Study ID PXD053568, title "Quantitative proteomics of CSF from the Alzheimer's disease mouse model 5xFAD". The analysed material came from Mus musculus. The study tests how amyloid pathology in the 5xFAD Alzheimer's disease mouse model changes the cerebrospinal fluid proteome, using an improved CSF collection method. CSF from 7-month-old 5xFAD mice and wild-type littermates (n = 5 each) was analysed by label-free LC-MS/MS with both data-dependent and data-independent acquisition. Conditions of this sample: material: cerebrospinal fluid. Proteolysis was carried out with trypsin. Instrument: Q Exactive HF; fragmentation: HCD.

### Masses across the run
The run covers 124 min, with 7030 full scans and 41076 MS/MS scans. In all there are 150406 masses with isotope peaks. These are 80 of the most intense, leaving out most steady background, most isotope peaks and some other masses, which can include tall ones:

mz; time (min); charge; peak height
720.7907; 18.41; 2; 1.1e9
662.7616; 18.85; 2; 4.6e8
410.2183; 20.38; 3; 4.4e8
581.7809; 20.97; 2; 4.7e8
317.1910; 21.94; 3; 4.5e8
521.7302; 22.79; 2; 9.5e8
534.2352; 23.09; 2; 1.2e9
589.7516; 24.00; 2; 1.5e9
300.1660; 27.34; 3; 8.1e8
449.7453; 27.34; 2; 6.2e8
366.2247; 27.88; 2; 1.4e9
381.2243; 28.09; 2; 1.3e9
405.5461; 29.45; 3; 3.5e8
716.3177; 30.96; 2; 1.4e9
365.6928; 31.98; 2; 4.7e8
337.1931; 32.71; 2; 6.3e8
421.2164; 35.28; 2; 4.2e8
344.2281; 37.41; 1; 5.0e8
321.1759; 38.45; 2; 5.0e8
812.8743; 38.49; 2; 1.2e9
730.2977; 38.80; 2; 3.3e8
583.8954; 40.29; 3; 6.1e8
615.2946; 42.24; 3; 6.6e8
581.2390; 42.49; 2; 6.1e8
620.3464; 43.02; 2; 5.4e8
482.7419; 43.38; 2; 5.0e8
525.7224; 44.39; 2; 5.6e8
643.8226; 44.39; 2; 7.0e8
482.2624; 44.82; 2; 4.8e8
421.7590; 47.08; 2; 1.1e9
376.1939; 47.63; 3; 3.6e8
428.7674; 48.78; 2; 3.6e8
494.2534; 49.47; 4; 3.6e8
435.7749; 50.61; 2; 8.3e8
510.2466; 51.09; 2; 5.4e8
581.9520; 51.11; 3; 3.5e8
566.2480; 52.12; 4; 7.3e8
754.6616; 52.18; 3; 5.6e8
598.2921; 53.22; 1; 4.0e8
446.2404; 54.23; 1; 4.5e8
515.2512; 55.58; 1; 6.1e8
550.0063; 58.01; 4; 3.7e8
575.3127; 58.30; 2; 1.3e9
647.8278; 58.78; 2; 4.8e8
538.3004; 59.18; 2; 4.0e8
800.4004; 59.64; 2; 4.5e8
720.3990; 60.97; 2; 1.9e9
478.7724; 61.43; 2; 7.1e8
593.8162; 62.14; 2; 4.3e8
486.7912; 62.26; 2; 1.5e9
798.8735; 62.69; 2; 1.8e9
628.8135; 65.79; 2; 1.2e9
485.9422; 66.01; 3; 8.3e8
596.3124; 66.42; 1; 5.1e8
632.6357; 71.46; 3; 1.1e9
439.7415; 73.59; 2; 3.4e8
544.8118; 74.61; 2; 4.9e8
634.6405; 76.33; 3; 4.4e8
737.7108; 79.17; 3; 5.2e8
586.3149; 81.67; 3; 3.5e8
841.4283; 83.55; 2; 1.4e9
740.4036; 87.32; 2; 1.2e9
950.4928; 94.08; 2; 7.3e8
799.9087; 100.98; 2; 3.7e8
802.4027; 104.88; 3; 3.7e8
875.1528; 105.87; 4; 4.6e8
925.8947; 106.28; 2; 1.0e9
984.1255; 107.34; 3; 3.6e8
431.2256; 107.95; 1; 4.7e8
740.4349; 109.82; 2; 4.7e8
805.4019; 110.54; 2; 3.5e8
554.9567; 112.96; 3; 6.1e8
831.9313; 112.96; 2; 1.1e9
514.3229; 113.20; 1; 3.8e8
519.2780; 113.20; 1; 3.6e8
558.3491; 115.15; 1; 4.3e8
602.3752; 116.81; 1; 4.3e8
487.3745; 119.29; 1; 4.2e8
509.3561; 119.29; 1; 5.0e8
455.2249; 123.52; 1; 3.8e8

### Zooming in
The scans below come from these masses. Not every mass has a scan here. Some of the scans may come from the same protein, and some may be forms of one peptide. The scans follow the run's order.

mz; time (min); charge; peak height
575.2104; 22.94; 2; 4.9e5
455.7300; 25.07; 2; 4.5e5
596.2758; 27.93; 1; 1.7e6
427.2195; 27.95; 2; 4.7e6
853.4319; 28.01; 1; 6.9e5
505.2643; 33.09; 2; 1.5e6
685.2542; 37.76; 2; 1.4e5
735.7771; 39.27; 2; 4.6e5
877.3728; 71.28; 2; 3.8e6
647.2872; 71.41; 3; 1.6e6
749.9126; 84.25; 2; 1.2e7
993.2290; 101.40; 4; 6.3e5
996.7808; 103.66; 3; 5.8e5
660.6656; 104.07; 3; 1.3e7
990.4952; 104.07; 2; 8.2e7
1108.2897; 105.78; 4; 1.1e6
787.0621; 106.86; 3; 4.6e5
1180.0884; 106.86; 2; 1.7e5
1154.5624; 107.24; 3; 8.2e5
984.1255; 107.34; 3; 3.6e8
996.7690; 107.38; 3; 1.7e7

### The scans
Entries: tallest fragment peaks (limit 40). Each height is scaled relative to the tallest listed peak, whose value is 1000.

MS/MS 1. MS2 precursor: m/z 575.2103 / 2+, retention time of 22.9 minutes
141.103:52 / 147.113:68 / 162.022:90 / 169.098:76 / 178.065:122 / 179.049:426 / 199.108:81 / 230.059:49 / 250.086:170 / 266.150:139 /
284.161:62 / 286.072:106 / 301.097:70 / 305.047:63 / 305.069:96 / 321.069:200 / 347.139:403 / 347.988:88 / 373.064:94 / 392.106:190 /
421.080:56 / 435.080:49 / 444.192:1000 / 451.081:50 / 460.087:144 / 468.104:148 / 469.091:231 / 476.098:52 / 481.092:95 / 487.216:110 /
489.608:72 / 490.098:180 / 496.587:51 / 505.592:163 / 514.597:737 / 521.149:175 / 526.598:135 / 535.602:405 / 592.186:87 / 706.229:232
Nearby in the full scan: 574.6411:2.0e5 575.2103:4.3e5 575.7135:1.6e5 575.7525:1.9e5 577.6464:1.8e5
Matches: {"C(cam)C(cam)AEANPPAC(cam)": "near certain"}
Protein: Albumin (Alb, P07724)
Peak labels: {"141.10": "internal-PA-CO", "169.10": "internal-PA", "179.05": "y1", "250.09": "y2", "266.15": "internal-PPA", "321.07": "b2", "347.14": "y3", "392.11": "b3", "444.19": "y4", "521.15": "b4", "592.19": "b5", "706.23": "b6"}

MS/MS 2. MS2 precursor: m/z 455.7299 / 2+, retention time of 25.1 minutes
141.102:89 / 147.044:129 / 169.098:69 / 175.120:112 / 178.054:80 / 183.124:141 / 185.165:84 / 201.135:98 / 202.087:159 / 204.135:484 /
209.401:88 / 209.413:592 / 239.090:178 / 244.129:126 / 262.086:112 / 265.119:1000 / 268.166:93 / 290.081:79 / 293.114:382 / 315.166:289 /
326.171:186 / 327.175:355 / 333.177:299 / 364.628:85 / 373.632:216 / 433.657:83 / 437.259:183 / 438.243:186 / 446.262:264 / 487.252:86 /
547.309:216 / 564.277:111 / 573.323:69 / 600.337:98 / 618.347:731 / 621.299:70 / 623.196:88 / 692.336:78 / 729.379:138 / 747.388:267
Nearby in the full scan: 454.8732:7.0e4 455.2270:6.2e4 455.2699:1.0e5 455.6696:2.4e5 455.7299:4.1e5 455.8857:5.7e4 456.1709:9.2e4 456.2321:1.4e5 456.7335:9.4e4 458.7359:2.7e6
Matches: {"YEATLEK(cam)": "likely", "YEATLE(cam)K": "long shot"}
The fragments leave the site open.
Protein: Albumin (Alb, P07724), if the peptide is right
Peak labels for the first candidate: {"204.14": "y1", "265.12": "a2", "293.11": "b2", "315.17": "y2-H2O", "333.18": "y2", "446.26": "y3", "547.31": "y4", "600.34": "y5-H2O", "618.35": "y5", "729.38": "y6-H2O", "747.39": "y6"}

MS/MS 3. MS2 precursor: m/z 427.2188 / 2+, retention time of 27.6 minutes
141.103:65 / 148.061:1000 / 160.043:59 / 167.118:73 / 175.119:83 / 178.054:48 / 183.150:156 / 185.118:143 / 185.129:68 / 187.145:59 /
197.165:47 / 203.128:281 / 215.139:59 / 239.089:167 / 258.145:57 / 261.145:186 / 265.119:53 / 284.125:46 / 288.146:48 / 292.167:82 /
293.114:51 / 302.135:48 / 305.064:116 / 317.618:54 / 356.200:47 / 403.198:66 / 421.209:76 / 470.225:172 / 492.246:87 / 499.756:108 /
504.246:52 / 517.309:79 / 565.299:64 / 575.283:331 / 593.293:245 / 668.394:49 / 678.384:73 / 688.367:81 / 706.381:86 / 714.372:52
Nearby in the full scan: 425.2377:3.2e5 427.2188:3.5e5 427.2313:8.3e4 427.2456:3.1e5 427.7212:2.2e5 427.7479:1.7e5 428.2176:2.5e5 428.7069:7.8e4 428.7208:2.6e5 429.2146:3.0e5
Matches: {"KYEATLE": "near certain"}
Protein: Albumin (Alb, P07724)
Peak labels: {"148.06": "y1", "187.15": "internal-TL-CO", "215.14": "internal-TL", "261.15": "y2", "265.12": "internal-YE-CO", "284.13": "internal-EAT-H2O", "288.15": "b5-H2O++", "292.17": "b2", "293.11": "internal-YE", "302.14": "internal-EAT", "403.20": "b3-H2O", "421.21": "b3", "492.25": "b4", "565.30": "a5", "575.28": "b5-H2O", "593.29": "b5", "678.38": "a6", "688.37": "b6-H2O", "706.38": "b6"}

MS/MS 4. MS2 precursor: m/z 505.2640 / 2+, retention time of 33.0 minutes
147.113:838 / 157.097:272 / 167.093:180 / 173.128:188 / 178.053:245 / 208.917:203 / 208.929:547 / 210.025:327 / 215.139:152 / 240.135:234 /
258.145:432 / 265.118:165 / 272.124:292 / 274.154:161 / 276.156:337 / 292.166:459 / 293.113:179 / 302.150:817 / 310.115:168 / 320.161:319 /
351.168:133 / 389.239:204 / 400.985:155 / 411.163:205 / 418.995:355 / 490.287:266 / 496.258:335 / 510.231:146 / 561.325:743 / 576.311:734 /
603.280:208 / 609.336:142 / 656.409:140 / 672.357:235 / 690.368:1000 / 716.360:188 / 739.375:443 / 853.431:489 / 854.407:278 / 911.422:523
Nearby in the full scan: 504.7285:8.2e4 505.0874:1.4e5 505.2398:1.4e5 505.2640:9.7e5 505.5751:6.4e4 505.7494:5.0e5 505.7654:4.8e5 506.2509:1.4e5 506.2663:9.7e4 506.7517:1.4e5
Matches: {"(fo)-KYEATLEK": "very likely"}
Protein: Albumin (Alb, P07724)
Peak labels: {"147.11": "y1", "157.10": "b1", "215.14": "internal-TL", "258.15": "y2-H2O", "265.12": "internal-YE-CO", "276.16": "y2", "292.17": "a2", "293.11": "internal-YE", "302.15": "b2-H2O", "320.16": "b2", "389.24": "y3", "490.29": "y4", "496.26": "precursor-H2O++", "561.33": "y5", "603.28": "b5-H2O", "672.36": "y6-H2O", "690.37": "y6", "716.36": "b6-H2O", "853.43": "y7"}

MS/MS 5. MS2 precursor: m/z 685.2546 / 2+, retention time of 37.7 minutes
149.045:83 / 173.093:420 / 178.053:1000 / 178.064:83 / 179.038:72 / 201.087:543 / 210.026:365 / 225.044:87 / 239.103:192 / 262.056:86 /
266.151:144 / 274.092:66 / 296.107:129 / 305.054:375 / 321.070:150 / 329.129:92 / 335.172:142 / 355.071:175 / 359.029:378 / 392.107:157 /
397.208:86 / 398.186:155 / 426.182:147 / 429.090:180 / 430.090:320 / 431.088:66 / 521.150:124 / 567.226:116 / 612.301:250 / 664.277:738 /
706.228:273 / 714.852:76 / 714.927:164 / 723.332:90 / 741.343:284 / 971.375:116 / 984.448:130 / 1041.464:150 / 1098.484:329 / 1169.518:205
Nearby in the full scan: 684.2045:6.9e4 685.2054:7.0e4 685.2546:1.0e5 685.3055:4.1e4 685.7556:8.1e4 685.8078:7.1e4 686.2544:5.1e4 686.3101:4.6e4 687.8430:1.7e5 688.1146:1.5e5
Relative to scan 1, this peptide measures about 220.09 Da heavier. Shared peaks include that scan's b2, b3, b4 and b6. Shifted by that mass: that scan's y3 to 567.23 (y5 here), y4 to 664.28 (y6 here).
Matches: {"C(cam)C(cam)AEANPPAC(cam)YG": "near certain"}
Protein: Albumin (Alb, P07724)
Peak labels: {"239.10": "y2", "266.15": "internal-PPA", "321.07": "b2", "329.13": "internal-PAC(cam)", "392.11": "b3", "426.18": "internal-PPAC(cam)", "521.15": "b4", "567.23": "y5", "664.28": "y6", "706.23": "b6", "971.38": "b9"}

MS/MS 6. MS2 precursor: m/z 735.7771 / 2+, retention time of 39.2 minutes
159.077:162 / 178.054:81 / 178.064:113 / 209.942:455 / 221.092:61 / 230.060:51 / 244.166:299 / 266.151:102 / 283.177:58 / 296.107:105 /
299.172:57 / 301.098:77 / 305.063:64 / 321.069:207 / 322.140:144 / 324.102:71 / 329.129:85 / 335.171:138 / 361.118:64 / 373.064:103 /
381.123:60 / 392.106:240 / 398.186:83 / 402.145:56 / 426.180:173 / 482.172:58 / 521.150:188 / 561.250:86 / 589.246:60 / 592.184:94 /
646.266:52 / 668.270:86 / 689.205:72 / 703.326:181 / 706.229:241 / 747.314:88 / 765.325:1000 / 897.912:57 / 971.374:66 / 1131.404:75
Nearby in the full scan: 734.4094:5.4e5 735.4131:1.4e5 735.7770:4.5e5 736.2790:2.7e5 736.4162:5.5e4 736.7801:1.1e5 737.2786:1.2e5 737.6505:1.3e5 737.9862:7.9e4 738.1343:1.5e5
Relative to scan 5, the neutral mass is about 101.05 Da heavier. Shared peaks include that scan's b2, b3, b4, b6 and b9. Shifted by that mass: that scan's y5 to 668.27 (y6 here), y6 to 765.33 (y7 here).
Matches: {"C(cam)C(cam)AEANPPAC(cam)YGT": "near certain"}
Protein: Albumin (Alb, P07724)
Peak labels: {"159.08": "y2-H2O", "221.09": "internal-YG", "266.15": "internal-PPA", "296.11": "internal-C(cam)Y-CO", "321.07": "b2", "322.14": "y3-H2O", "324.10": "internal-C(cam)Y", "329.13": "internal-PAC(cam)", "361.12": "internal-C(cam)AE", "381.12": "internal-C(cam)YG", "392.11": "b3", "426.18": "internal-PPAC(cam)", "482.17": "y4-H2O", "521.15": "b4", "589.25": "internal-PPAC(cam)Y", "592.18": "b5", "646.27": "internal-PPAC(cam)YG", "668.27": "y6", "689.21": "b6-NH3", "706.23": "b6", "747.31": "y7-H2O", "765.33": "y7", "971.37": "b9", "1131.40": "b10"}

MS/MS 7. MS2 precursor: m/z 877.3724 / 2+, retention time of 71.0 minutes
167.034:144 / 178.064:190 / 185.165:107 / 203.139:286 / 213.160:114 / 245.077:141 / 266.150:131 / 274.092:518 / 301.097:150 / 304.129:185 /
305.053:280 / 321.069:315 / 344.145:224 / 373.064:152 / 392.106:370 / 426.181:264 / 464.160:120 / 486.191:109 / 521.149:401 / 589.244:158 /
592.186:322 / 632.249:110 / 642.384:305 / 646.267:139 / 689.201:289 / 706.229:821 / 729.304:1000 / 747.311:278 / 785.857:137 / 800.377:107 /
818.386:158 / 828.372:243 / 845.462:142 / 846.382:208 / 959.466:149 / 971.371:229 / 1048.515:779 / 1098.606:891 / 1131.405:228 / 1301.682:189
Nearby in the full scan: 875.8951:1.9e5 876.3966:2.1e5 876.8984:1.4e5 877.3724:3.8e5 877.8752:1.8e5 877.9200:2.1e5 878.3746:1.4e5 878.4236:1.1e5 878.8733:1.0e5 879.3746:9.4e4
Against scan 6, the neutral mass is about 283.19 Da heavier. Recurring here: that scan's b2, b3, b4, b5, b6, b9 and b10. Moved by the same mass: scan 6's y7 to 1048.52 (y10 here).
Matches: {"C(cam)C(cam)AEANPPAC(cam)YGTVLA": "near certain"}
Protein: Albumin (Alb, P07724)
Peak labels: {"203.14": "y2", "266.15": "internal-PPA", "321.07": "b2", "392.11": "b3", "426.18": "internal-PPAC(cam)", "521.15": "b4", "589.24": "internal-PPAC(cam)Y", "592.19": "b5", "646.27": "internal-PPAC(cam)YG", "689.20": "b6-NH3", "706.23": "b6", "971.37": "b9", "1048.52": "y10", "1131.41": "b10"}

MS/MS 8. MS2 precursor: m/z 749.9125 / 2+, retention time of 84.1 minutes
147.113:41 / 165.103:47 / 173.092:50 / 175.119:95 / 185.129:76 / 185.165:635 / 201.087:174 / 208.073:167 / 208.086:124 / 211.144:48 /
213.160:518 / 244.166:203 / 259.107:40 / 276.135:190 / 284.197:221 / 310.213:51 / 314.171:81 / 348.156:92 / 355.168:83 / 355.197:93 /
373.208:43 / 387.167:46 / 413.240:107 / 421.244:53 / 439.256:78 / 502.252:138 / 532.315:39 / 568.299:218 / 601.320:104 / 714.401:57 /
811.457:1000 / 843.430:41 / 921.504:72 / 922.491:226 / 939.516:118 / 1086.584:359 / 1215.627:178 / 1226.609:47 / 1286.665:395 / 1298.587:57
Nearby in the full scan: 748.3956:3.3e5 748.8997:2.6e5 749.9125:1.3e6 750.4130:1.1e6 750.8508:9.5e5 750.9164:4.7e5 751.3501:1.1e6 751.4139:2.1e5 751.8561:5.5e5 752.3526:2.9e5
Matches: {"VLAEFQPLVEEPK": "near certain"}
Protein: Albumin (Alb, P07724)
Peak labels: {"147.11": "y1", "173.09": "internal-AE-CO", "185.13": "internal-LA", "185.17": "a2", "201.09": "internal-AE", "211.14": "internal-PL", "213.16": "b2", "244.17": "y2", "276.14": "internal-FQ", "284.20": "b3", "310.21": "internal-PLV", "314.17": "internal-LAE", "348.16": "internal-AEF", "355.20": "y3-H2O", "373.21": "y3", "413.24": "b4", "439.26": "internal-PLVE", "502.25": "y4", "568.30": "internal-PLVEE", "601.32": "y5", "714.40": "y6", "811.46": "y7", "921.50": "y8-H2O", "922.49": "y8-NH3", "939.52": "y8", "1086.58": "y9", "1215.63": "y10", "1286.67": "y11"}

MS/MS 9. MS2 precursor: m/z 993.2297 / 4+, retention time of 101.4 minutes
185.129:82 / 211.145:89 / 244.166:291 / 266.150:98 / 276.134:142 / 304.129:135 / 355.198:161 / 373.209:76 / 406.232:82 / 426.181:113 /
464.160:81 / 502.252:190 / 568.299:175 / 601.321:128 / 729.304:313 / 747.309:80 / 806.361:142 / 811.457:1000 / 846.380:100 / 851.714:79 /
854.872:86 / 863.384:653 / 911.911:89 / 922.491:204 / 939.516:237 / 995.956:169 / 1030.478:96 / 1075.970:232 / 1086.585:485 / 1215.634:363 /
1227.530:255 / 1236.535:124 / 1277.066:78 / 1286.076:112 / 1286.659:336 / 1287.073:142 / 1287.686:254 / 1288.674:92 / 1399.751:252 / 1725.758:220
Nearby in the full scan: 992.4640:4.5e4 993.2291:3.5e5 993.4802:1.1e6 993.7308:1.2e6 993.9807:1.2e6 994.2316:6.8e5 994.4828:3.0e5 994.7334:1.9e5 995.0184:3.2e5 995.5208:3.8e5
Matches: {"K(cam)YEATLEKC(cam)C(cam)AEANPPAC(cam)YGTVLAEFQPLVEEPK": "long shot", "KYEATLEK(cam)C(cam)C(cam)AEANPPAC(cam)YGTVLAEFQPLVEEPK": "long shot", "(cam)-KYEATLEKC(cam)C(cam)AEANPPAC(cam)YGTVLAEFQPLVEEPK": "long shot"}
The fragments leave the site open.
Protein: Albumin (Alb, P07724), if the peptide is right
Peak labels for the first candidate: {"185.13": "internal-LA", "211.15": "internal-PL", "244.17": "y2", "266.15": "internal-PPA", "276.13": "internal-FQ", "355.20": "y3-H2O", "373.21": "y3", "406.23": "y7++", "426.18": "internal-PPAC(cam)", "502.25": "y4", "568.30": "internal-PLVEE", "601.32": "y5", "806.36": "b13++", "811.46": "y7", "854.87": "b14-NH3++", "863.38": "b14++", "911.91": "b15++", "922.49": "y8-NH3", "939.52": "y8", "995.96": "b17++", "1075.97": "b18++", "1086.59": "y9", "1215.63": "y10", "1227.53": "b21-H2O++", "1236.54": "b21++", "1277.07": "b22-H2O++", "1286.08": "b22++", "1286.66": "y11", "1399.75": "y12", "1725.76": "b14"}

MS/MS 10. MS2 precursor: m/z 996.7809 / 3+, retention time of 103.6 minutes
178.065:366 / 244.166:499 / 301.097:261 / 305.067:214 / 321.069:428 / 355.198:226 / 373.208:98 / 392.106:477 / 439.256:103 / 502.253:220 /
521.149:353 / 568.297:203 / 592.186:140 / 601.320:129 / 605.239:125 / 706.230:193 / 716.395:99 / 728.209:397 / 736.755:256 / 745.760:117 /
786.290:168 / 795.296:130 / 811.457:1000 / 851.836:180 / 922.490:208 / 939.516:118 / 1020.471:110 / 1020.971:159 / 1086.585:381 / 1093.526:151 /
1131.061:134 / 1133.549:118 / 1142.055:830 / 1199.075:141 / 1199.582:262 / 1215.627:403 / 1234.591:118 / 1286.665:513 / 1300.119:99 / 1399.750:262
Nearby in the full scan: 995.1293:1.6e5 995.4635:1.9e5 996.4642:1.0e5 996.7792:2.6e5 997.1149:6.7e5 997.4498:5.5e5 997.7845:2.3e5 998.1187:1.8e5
Matches: no reliable match

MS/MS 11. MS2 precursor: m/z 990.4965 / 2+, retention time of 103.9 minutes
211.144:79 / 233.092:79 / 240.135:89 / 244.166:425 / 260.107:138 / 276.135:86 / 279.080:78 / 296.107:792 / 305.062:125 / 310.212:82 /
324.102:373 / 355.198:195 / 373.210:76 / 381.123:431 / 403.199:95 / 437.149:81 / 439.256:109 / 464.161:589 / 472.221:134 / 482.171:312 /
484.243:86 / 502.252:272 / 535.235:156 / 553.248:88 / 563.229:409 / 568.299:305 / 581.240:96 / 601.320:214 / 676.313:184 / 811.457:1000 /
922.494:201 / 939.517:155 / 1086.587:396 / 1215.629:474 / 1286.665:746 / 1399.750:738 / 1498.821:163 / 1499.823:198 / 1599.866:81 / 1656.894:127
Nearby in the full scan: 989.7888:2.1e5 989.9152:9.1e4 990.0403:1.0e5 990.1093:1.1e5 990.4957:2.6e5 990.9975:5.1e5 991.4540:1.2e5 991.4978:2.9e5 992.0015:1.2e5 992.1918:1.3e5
Against scan 8, this peptide measures about 481.17 Da heavier. Shared peaks include that scan's y3, y4, y5, y7, y8, y9, y10 and y11.
Matches: {"C(cam)YGTVLAEFQPLVEEPK": "near certain"}
Protein: Albumin (Alb, P07724)
Peak labels: {"211.14": "internal-PL", "244.17": "y2", "276.14": "internal-FQ", "296.11": "a2", "310.21": "internal-PLV", "324.10": "b2", "355.20": "y3-H2O", "373.21": "y3", "381.12": "b3", "439.26": "internal-PLVE", "464.16": "b4-H2O", "482.17": "b4", "484.24": "y4-H2O", "502.25": "y4", "553.25": "a5", "563.23": "b5-H2O", "568.30": "internal-PLVEE", "581.24": "b5", "601.32": "y5", "676.31": "b6-H2O", "811.46": "y7", "922.49": "y8-NH3", "939.52": "y8", "1086.59": "y9", "1215.63": "y10", "1286.67": "y11", "1399.75": "y12", "1498.82": "y13", "1499.82": "y13 isotope", "1599.87": "y14", "1656.89": "y15"}

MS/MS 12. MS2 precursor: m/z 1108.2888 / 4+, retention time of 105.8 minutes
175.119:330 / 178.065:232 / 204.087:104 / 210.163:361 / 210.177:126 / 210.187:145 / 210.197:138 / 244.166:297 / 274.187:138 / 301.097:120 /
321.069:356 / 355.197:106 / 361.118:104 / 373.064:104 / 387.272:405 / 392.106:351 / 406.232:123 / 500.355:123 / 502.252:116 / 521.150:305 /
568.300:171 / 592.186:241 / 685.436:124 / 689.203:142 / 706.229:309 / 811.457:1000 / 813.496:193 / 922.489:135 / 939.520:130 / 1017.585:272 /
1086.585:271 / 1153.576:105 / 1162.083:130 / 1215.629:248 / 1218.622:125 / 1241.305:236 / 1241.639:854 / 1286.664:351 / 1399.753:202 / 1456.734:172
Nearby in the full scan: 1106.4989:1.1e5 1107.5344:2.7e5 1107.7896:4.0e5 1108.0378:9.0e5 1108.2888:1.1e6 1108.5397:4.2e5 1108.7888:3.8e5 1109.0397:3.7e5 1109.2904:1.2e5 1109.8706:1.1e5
Matches: {"C(cam)C(cam)AEANPPAC(cam)YGTVLAEFQPLVEEPKNLVKTNC(cam)DLYEK with an M+2 precursor": "toss-up", "C(cam)C(cam)AEANPPAC(cam)YGTVLAEFQPLVEEPKN(deam)LVKTNC(cam)DLYEK with an M+1 precursor": "long shot"}
The 1 Da shift has two readings: isotope or deamidation.
Protein: Albumin (Alb, P07724), if the peptide is right
Peak labels for the first candidate: {"321.07": "b2", "355.20": "internal-EPK", "361.12": "internal-C(cam)AE", "392.11": "b3", "521.15": "b4", "568.30": "internal-PLVEE", "592.19": "b5", "689.20": "b6-NH3", "706.23": "b6"}

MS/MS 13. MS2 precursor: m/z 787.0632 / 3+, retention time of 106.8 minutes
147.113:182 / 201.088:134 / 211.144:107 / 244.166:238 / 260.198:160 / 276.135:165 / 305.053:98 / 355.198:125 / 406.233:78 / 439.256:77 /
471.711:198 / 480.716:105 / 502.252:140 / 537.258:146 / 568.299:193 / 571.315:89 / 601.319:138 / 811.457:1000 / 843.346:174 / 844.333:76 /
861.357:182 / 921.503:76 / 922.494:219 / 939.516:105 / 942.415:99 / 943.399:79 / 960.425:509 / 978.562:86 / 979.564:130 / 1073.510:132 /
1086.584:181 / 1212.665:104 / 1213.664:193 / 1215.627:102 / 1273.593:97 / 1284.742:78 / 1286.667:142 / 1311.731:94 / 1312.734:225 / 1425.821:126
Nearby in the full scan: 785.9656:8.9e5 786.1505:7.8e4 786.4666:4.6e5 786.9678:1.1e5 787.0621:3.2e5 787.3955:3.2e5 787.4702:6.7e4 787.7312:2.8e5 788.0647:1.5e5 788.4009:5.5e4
Compared with scan 11, this peptide measures about 379.19 Da heavier. The peaks in common include that scan's y2, y4, y5, y7, y8, y9, y10 and y11. Moved by the same mass: scan 11's b4 to 861.36 (b8 here), b5 to 960.43 (b9 here).
Matches: {"NPPAC(cam)YGTVLAEFQPLVEEPK": "near certain"}
Protein: Albumin (Alb, P07724)
Peak labels: {"147.11": "y1", "201.09": "internal-AE", "211.14": "internal-PL", "244.17": "y2", "276.14": "internal-FQ", "355.20": "y3-H2O", "406.23": "y7++", "439.26": "internal-PLVE", "502.25": "y4", "568.30": "internal-PLVEE", "601.32": "y5", "811.46": "y7", "843.35": "b8-H2O", "844.33": "b8-NH3", "861.36": "b8", "921.50": "y8-H2O", "922.49": "y8-NH3", "939.52": "y8", "942.42": "b9-H2O", "943.40": "b9-NH3", "960.43": "b9", "1073.51": "b10", "1086.58": "y9", "1215.63": "y10", "1273.59": "b12", "1286.67": "y11"}

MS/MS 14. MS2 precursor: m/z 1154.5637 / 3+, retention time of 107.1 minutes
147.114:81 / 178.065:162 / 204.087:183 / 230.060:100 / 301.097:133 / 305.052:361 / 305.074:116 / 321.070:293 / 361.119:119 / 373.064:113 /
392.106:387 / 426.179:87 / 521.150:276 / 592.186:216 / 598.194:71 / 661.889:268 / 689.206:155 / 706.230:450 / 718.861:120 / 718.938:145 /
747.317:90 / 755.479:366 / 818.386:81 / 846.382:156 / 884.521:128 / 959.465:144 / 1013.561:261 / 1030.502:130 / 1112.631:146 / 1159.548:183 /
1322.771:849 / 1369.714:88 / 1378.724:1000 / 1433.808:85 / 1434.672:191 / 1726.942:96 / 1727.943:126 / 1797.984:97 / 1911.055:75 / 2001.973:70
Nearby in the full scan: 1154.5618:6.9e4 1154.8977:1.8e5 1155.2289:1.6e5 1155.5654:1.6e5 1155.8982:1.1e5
Matches: {"C(cam)C(cam)AEANPPAC(cam)YGTVLAEFQPLVEEPK(cam)NLVK": "long shot"}
Protein: Albumin (Alb, P07724), if the peptide is right
Peak labels: {"147.11": "y1", "321.07": "b2", "361.12": "internal-C(cam)AE", "392.11": "b3", "426.18": "internal-PPAC(cam)", "521.15": "b4", "592.19": "b5", "661.89": "y11++", "689.21": "b6-NH3", "706.23": "b6", "755.48": "y6", "884.52": "y7", "1013.56": "y8", "1112.63": "y9", "1322.77": "y11", "1369.71": "y24-H2O++", "1378.72": "y24++", "1433.81": "y12-NH3", "1726.94": "y14", "1727.94": "y14 isotope", "1797.98": "y15", "1911.06": "y16"}

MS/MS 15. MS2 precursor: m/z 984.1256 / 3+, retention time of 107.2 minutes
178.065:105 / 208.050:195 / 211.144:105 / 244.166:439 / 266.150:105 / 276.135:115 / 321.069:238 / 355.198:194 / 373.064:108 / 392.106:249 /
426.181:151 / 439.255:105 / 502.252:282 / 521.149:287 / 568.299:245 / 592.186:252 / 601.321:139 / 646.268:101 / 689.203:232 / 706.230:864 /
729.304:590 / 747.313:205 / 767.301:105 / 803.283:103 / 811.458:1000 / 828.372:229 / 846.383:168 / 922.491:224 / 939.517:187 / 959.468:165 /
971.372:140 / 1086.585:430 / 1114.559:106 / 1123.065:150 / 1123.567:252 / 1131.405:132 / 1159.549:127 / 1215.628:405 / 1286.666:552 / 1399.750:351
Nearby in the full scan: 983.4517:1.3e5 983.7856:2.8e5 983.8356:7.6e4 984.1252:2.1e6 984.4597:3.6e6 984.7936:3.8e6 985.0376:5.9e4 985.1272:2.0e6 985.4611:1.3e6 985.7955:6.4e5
Compared with scan 13, the neutral mass is about 591.19 Da heavier. Recurring here: that scan's y2, y4, y5, y7, y8, y9, y10 and y11.
Matches: {"C(cam)C(cam)AEANPPAC(cam)YGTVLAEFQPLVEEPK": "near certain"}
Protein: Albumin (Alb, P07724)
Peak labels: {"211.14": "internal-PL", "244.17": "y2", "266.15": "internal-PPA", "276.14": "internal-FQ", "321.07": "b2", "355.20": "y3-H2O", "392.11": "b3", "426.18": "internal-PPAC(cam)", "439.26": "internal-PLVE", "502.25": "y4", "521.15": "b4", "568.30": "internal-PLVEE", "592.19": "b5", "601.32": "y5", "646.27": "internal-PPAC(cam)YG", "689.20": "b6-NH3", "706.23": "b6", "803.28": "b7", "811.46": "y7", "922.49": "y8-NH3", "939.52": "y8", "971.37": "b9", "1086.59": "y9", "1114.56": "y20-NH3++", "1123.07": "y20++", "1123.57": "y20++ isotope", "1131.41": "b10", "1215.63": "y10", "1286.67": "y11", "1399.75": "y12"}

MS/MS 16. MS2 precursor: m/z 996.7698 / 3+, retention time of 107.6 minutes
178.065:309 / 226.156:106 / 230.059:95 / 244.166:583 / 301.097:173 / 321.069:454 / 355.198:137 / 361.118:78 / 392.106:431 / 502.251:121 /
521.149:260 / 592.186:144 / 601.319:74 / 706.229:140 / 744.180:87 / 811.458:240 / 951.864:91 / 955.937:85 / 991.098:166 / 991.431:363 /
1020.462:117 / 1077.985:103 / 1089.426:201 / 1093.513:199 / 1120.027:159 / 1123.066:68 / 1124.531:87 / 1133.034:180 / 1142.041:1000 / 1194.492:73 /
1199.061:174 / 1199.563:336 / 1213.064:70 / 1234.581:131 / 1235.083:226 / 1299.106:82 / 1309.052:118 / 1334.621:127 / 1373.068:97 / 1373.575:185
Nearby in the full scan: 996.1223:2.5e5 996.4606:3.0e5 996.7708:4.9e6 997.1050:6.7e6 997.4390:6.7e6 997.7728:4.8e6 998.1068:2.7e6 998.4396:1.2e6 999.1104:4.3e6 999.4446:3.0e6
Matches: no peptide assigned

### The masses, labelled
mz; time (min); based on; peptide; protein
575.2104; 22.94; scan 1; C(cam)C(cam)AEANPPAC(cam); Alb
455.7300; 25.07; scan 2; YEATLEK(cam) (uncertain); Alb, if the peptide is right
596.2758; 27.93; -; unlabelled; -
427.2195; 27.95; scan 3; KYEATLE; Alb
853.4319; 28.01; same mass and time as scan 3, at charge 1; KYEATLE; Alb
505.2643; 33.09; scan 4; (fo)-KYEATLEK; Alb
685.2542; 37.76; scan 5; C(cam)C(cam)AEANPPAC(cam)YG; Alb
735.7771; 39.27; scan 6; C(cam)C(cam)AEANPPAC(cam)YGT; Alb
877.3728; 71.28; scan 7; C(cam)C(cam)AEANPPAC(cam)YGTVLA; Alb
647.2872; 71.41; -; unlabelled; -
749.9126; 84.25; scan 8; VLAEFQPLVEEPK; Alb
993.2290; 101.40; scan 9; K(cam)YEATLEKC(cam)C(cam)AEANPPAC(cam)YGTVLAEFQPLVEEPK (only a guess); Alb, if the peptide is right
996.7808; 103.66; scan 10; unlabelled; -
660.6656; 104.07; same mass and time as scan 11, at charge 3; C(cam)YGTVLAEFQPLVEEPK; Alb
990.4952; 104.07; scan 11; C(cam)YGTVLAEFQPLVEEPK; Alb
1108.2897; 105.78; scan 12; C(cam)C(cam)AEANPPAC(cam)YGTVLAEFQPLVEEPKNLVKTNC(cam)DLYEK with an M+2 precursor (only a guess); Alb, if the peptide is right
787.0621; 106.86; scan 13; NPPAC(cam)YGTVLAEFQPLVEEPK; Alb
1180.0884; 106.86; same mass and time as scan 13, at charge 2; NPPAC(cam)YGTVLAEFQPLVEEPK; Alb
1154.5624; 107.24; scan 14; C(cam)C(cam)AEANPPAC(cam)YGTVLAEFQPLVEEPK(cam)NLVK (only a guess); Alb, if the peptide is right
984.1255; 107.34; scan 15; C(cam)C(cam)AEANPPAC(cam)YGTVLAEFQPLVEEPK; Alb
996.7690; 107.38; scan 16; unlabelled; -

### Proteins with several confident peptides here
- Scans 1, 3, 4, 5, 6, 7, 8, 11, 13 and 15: 10 peptides of Albumin (Alb, P07724). These scans cover residues 376-409 of its 608 residues. Scans 2, 9, 12 and 14 may belong here too.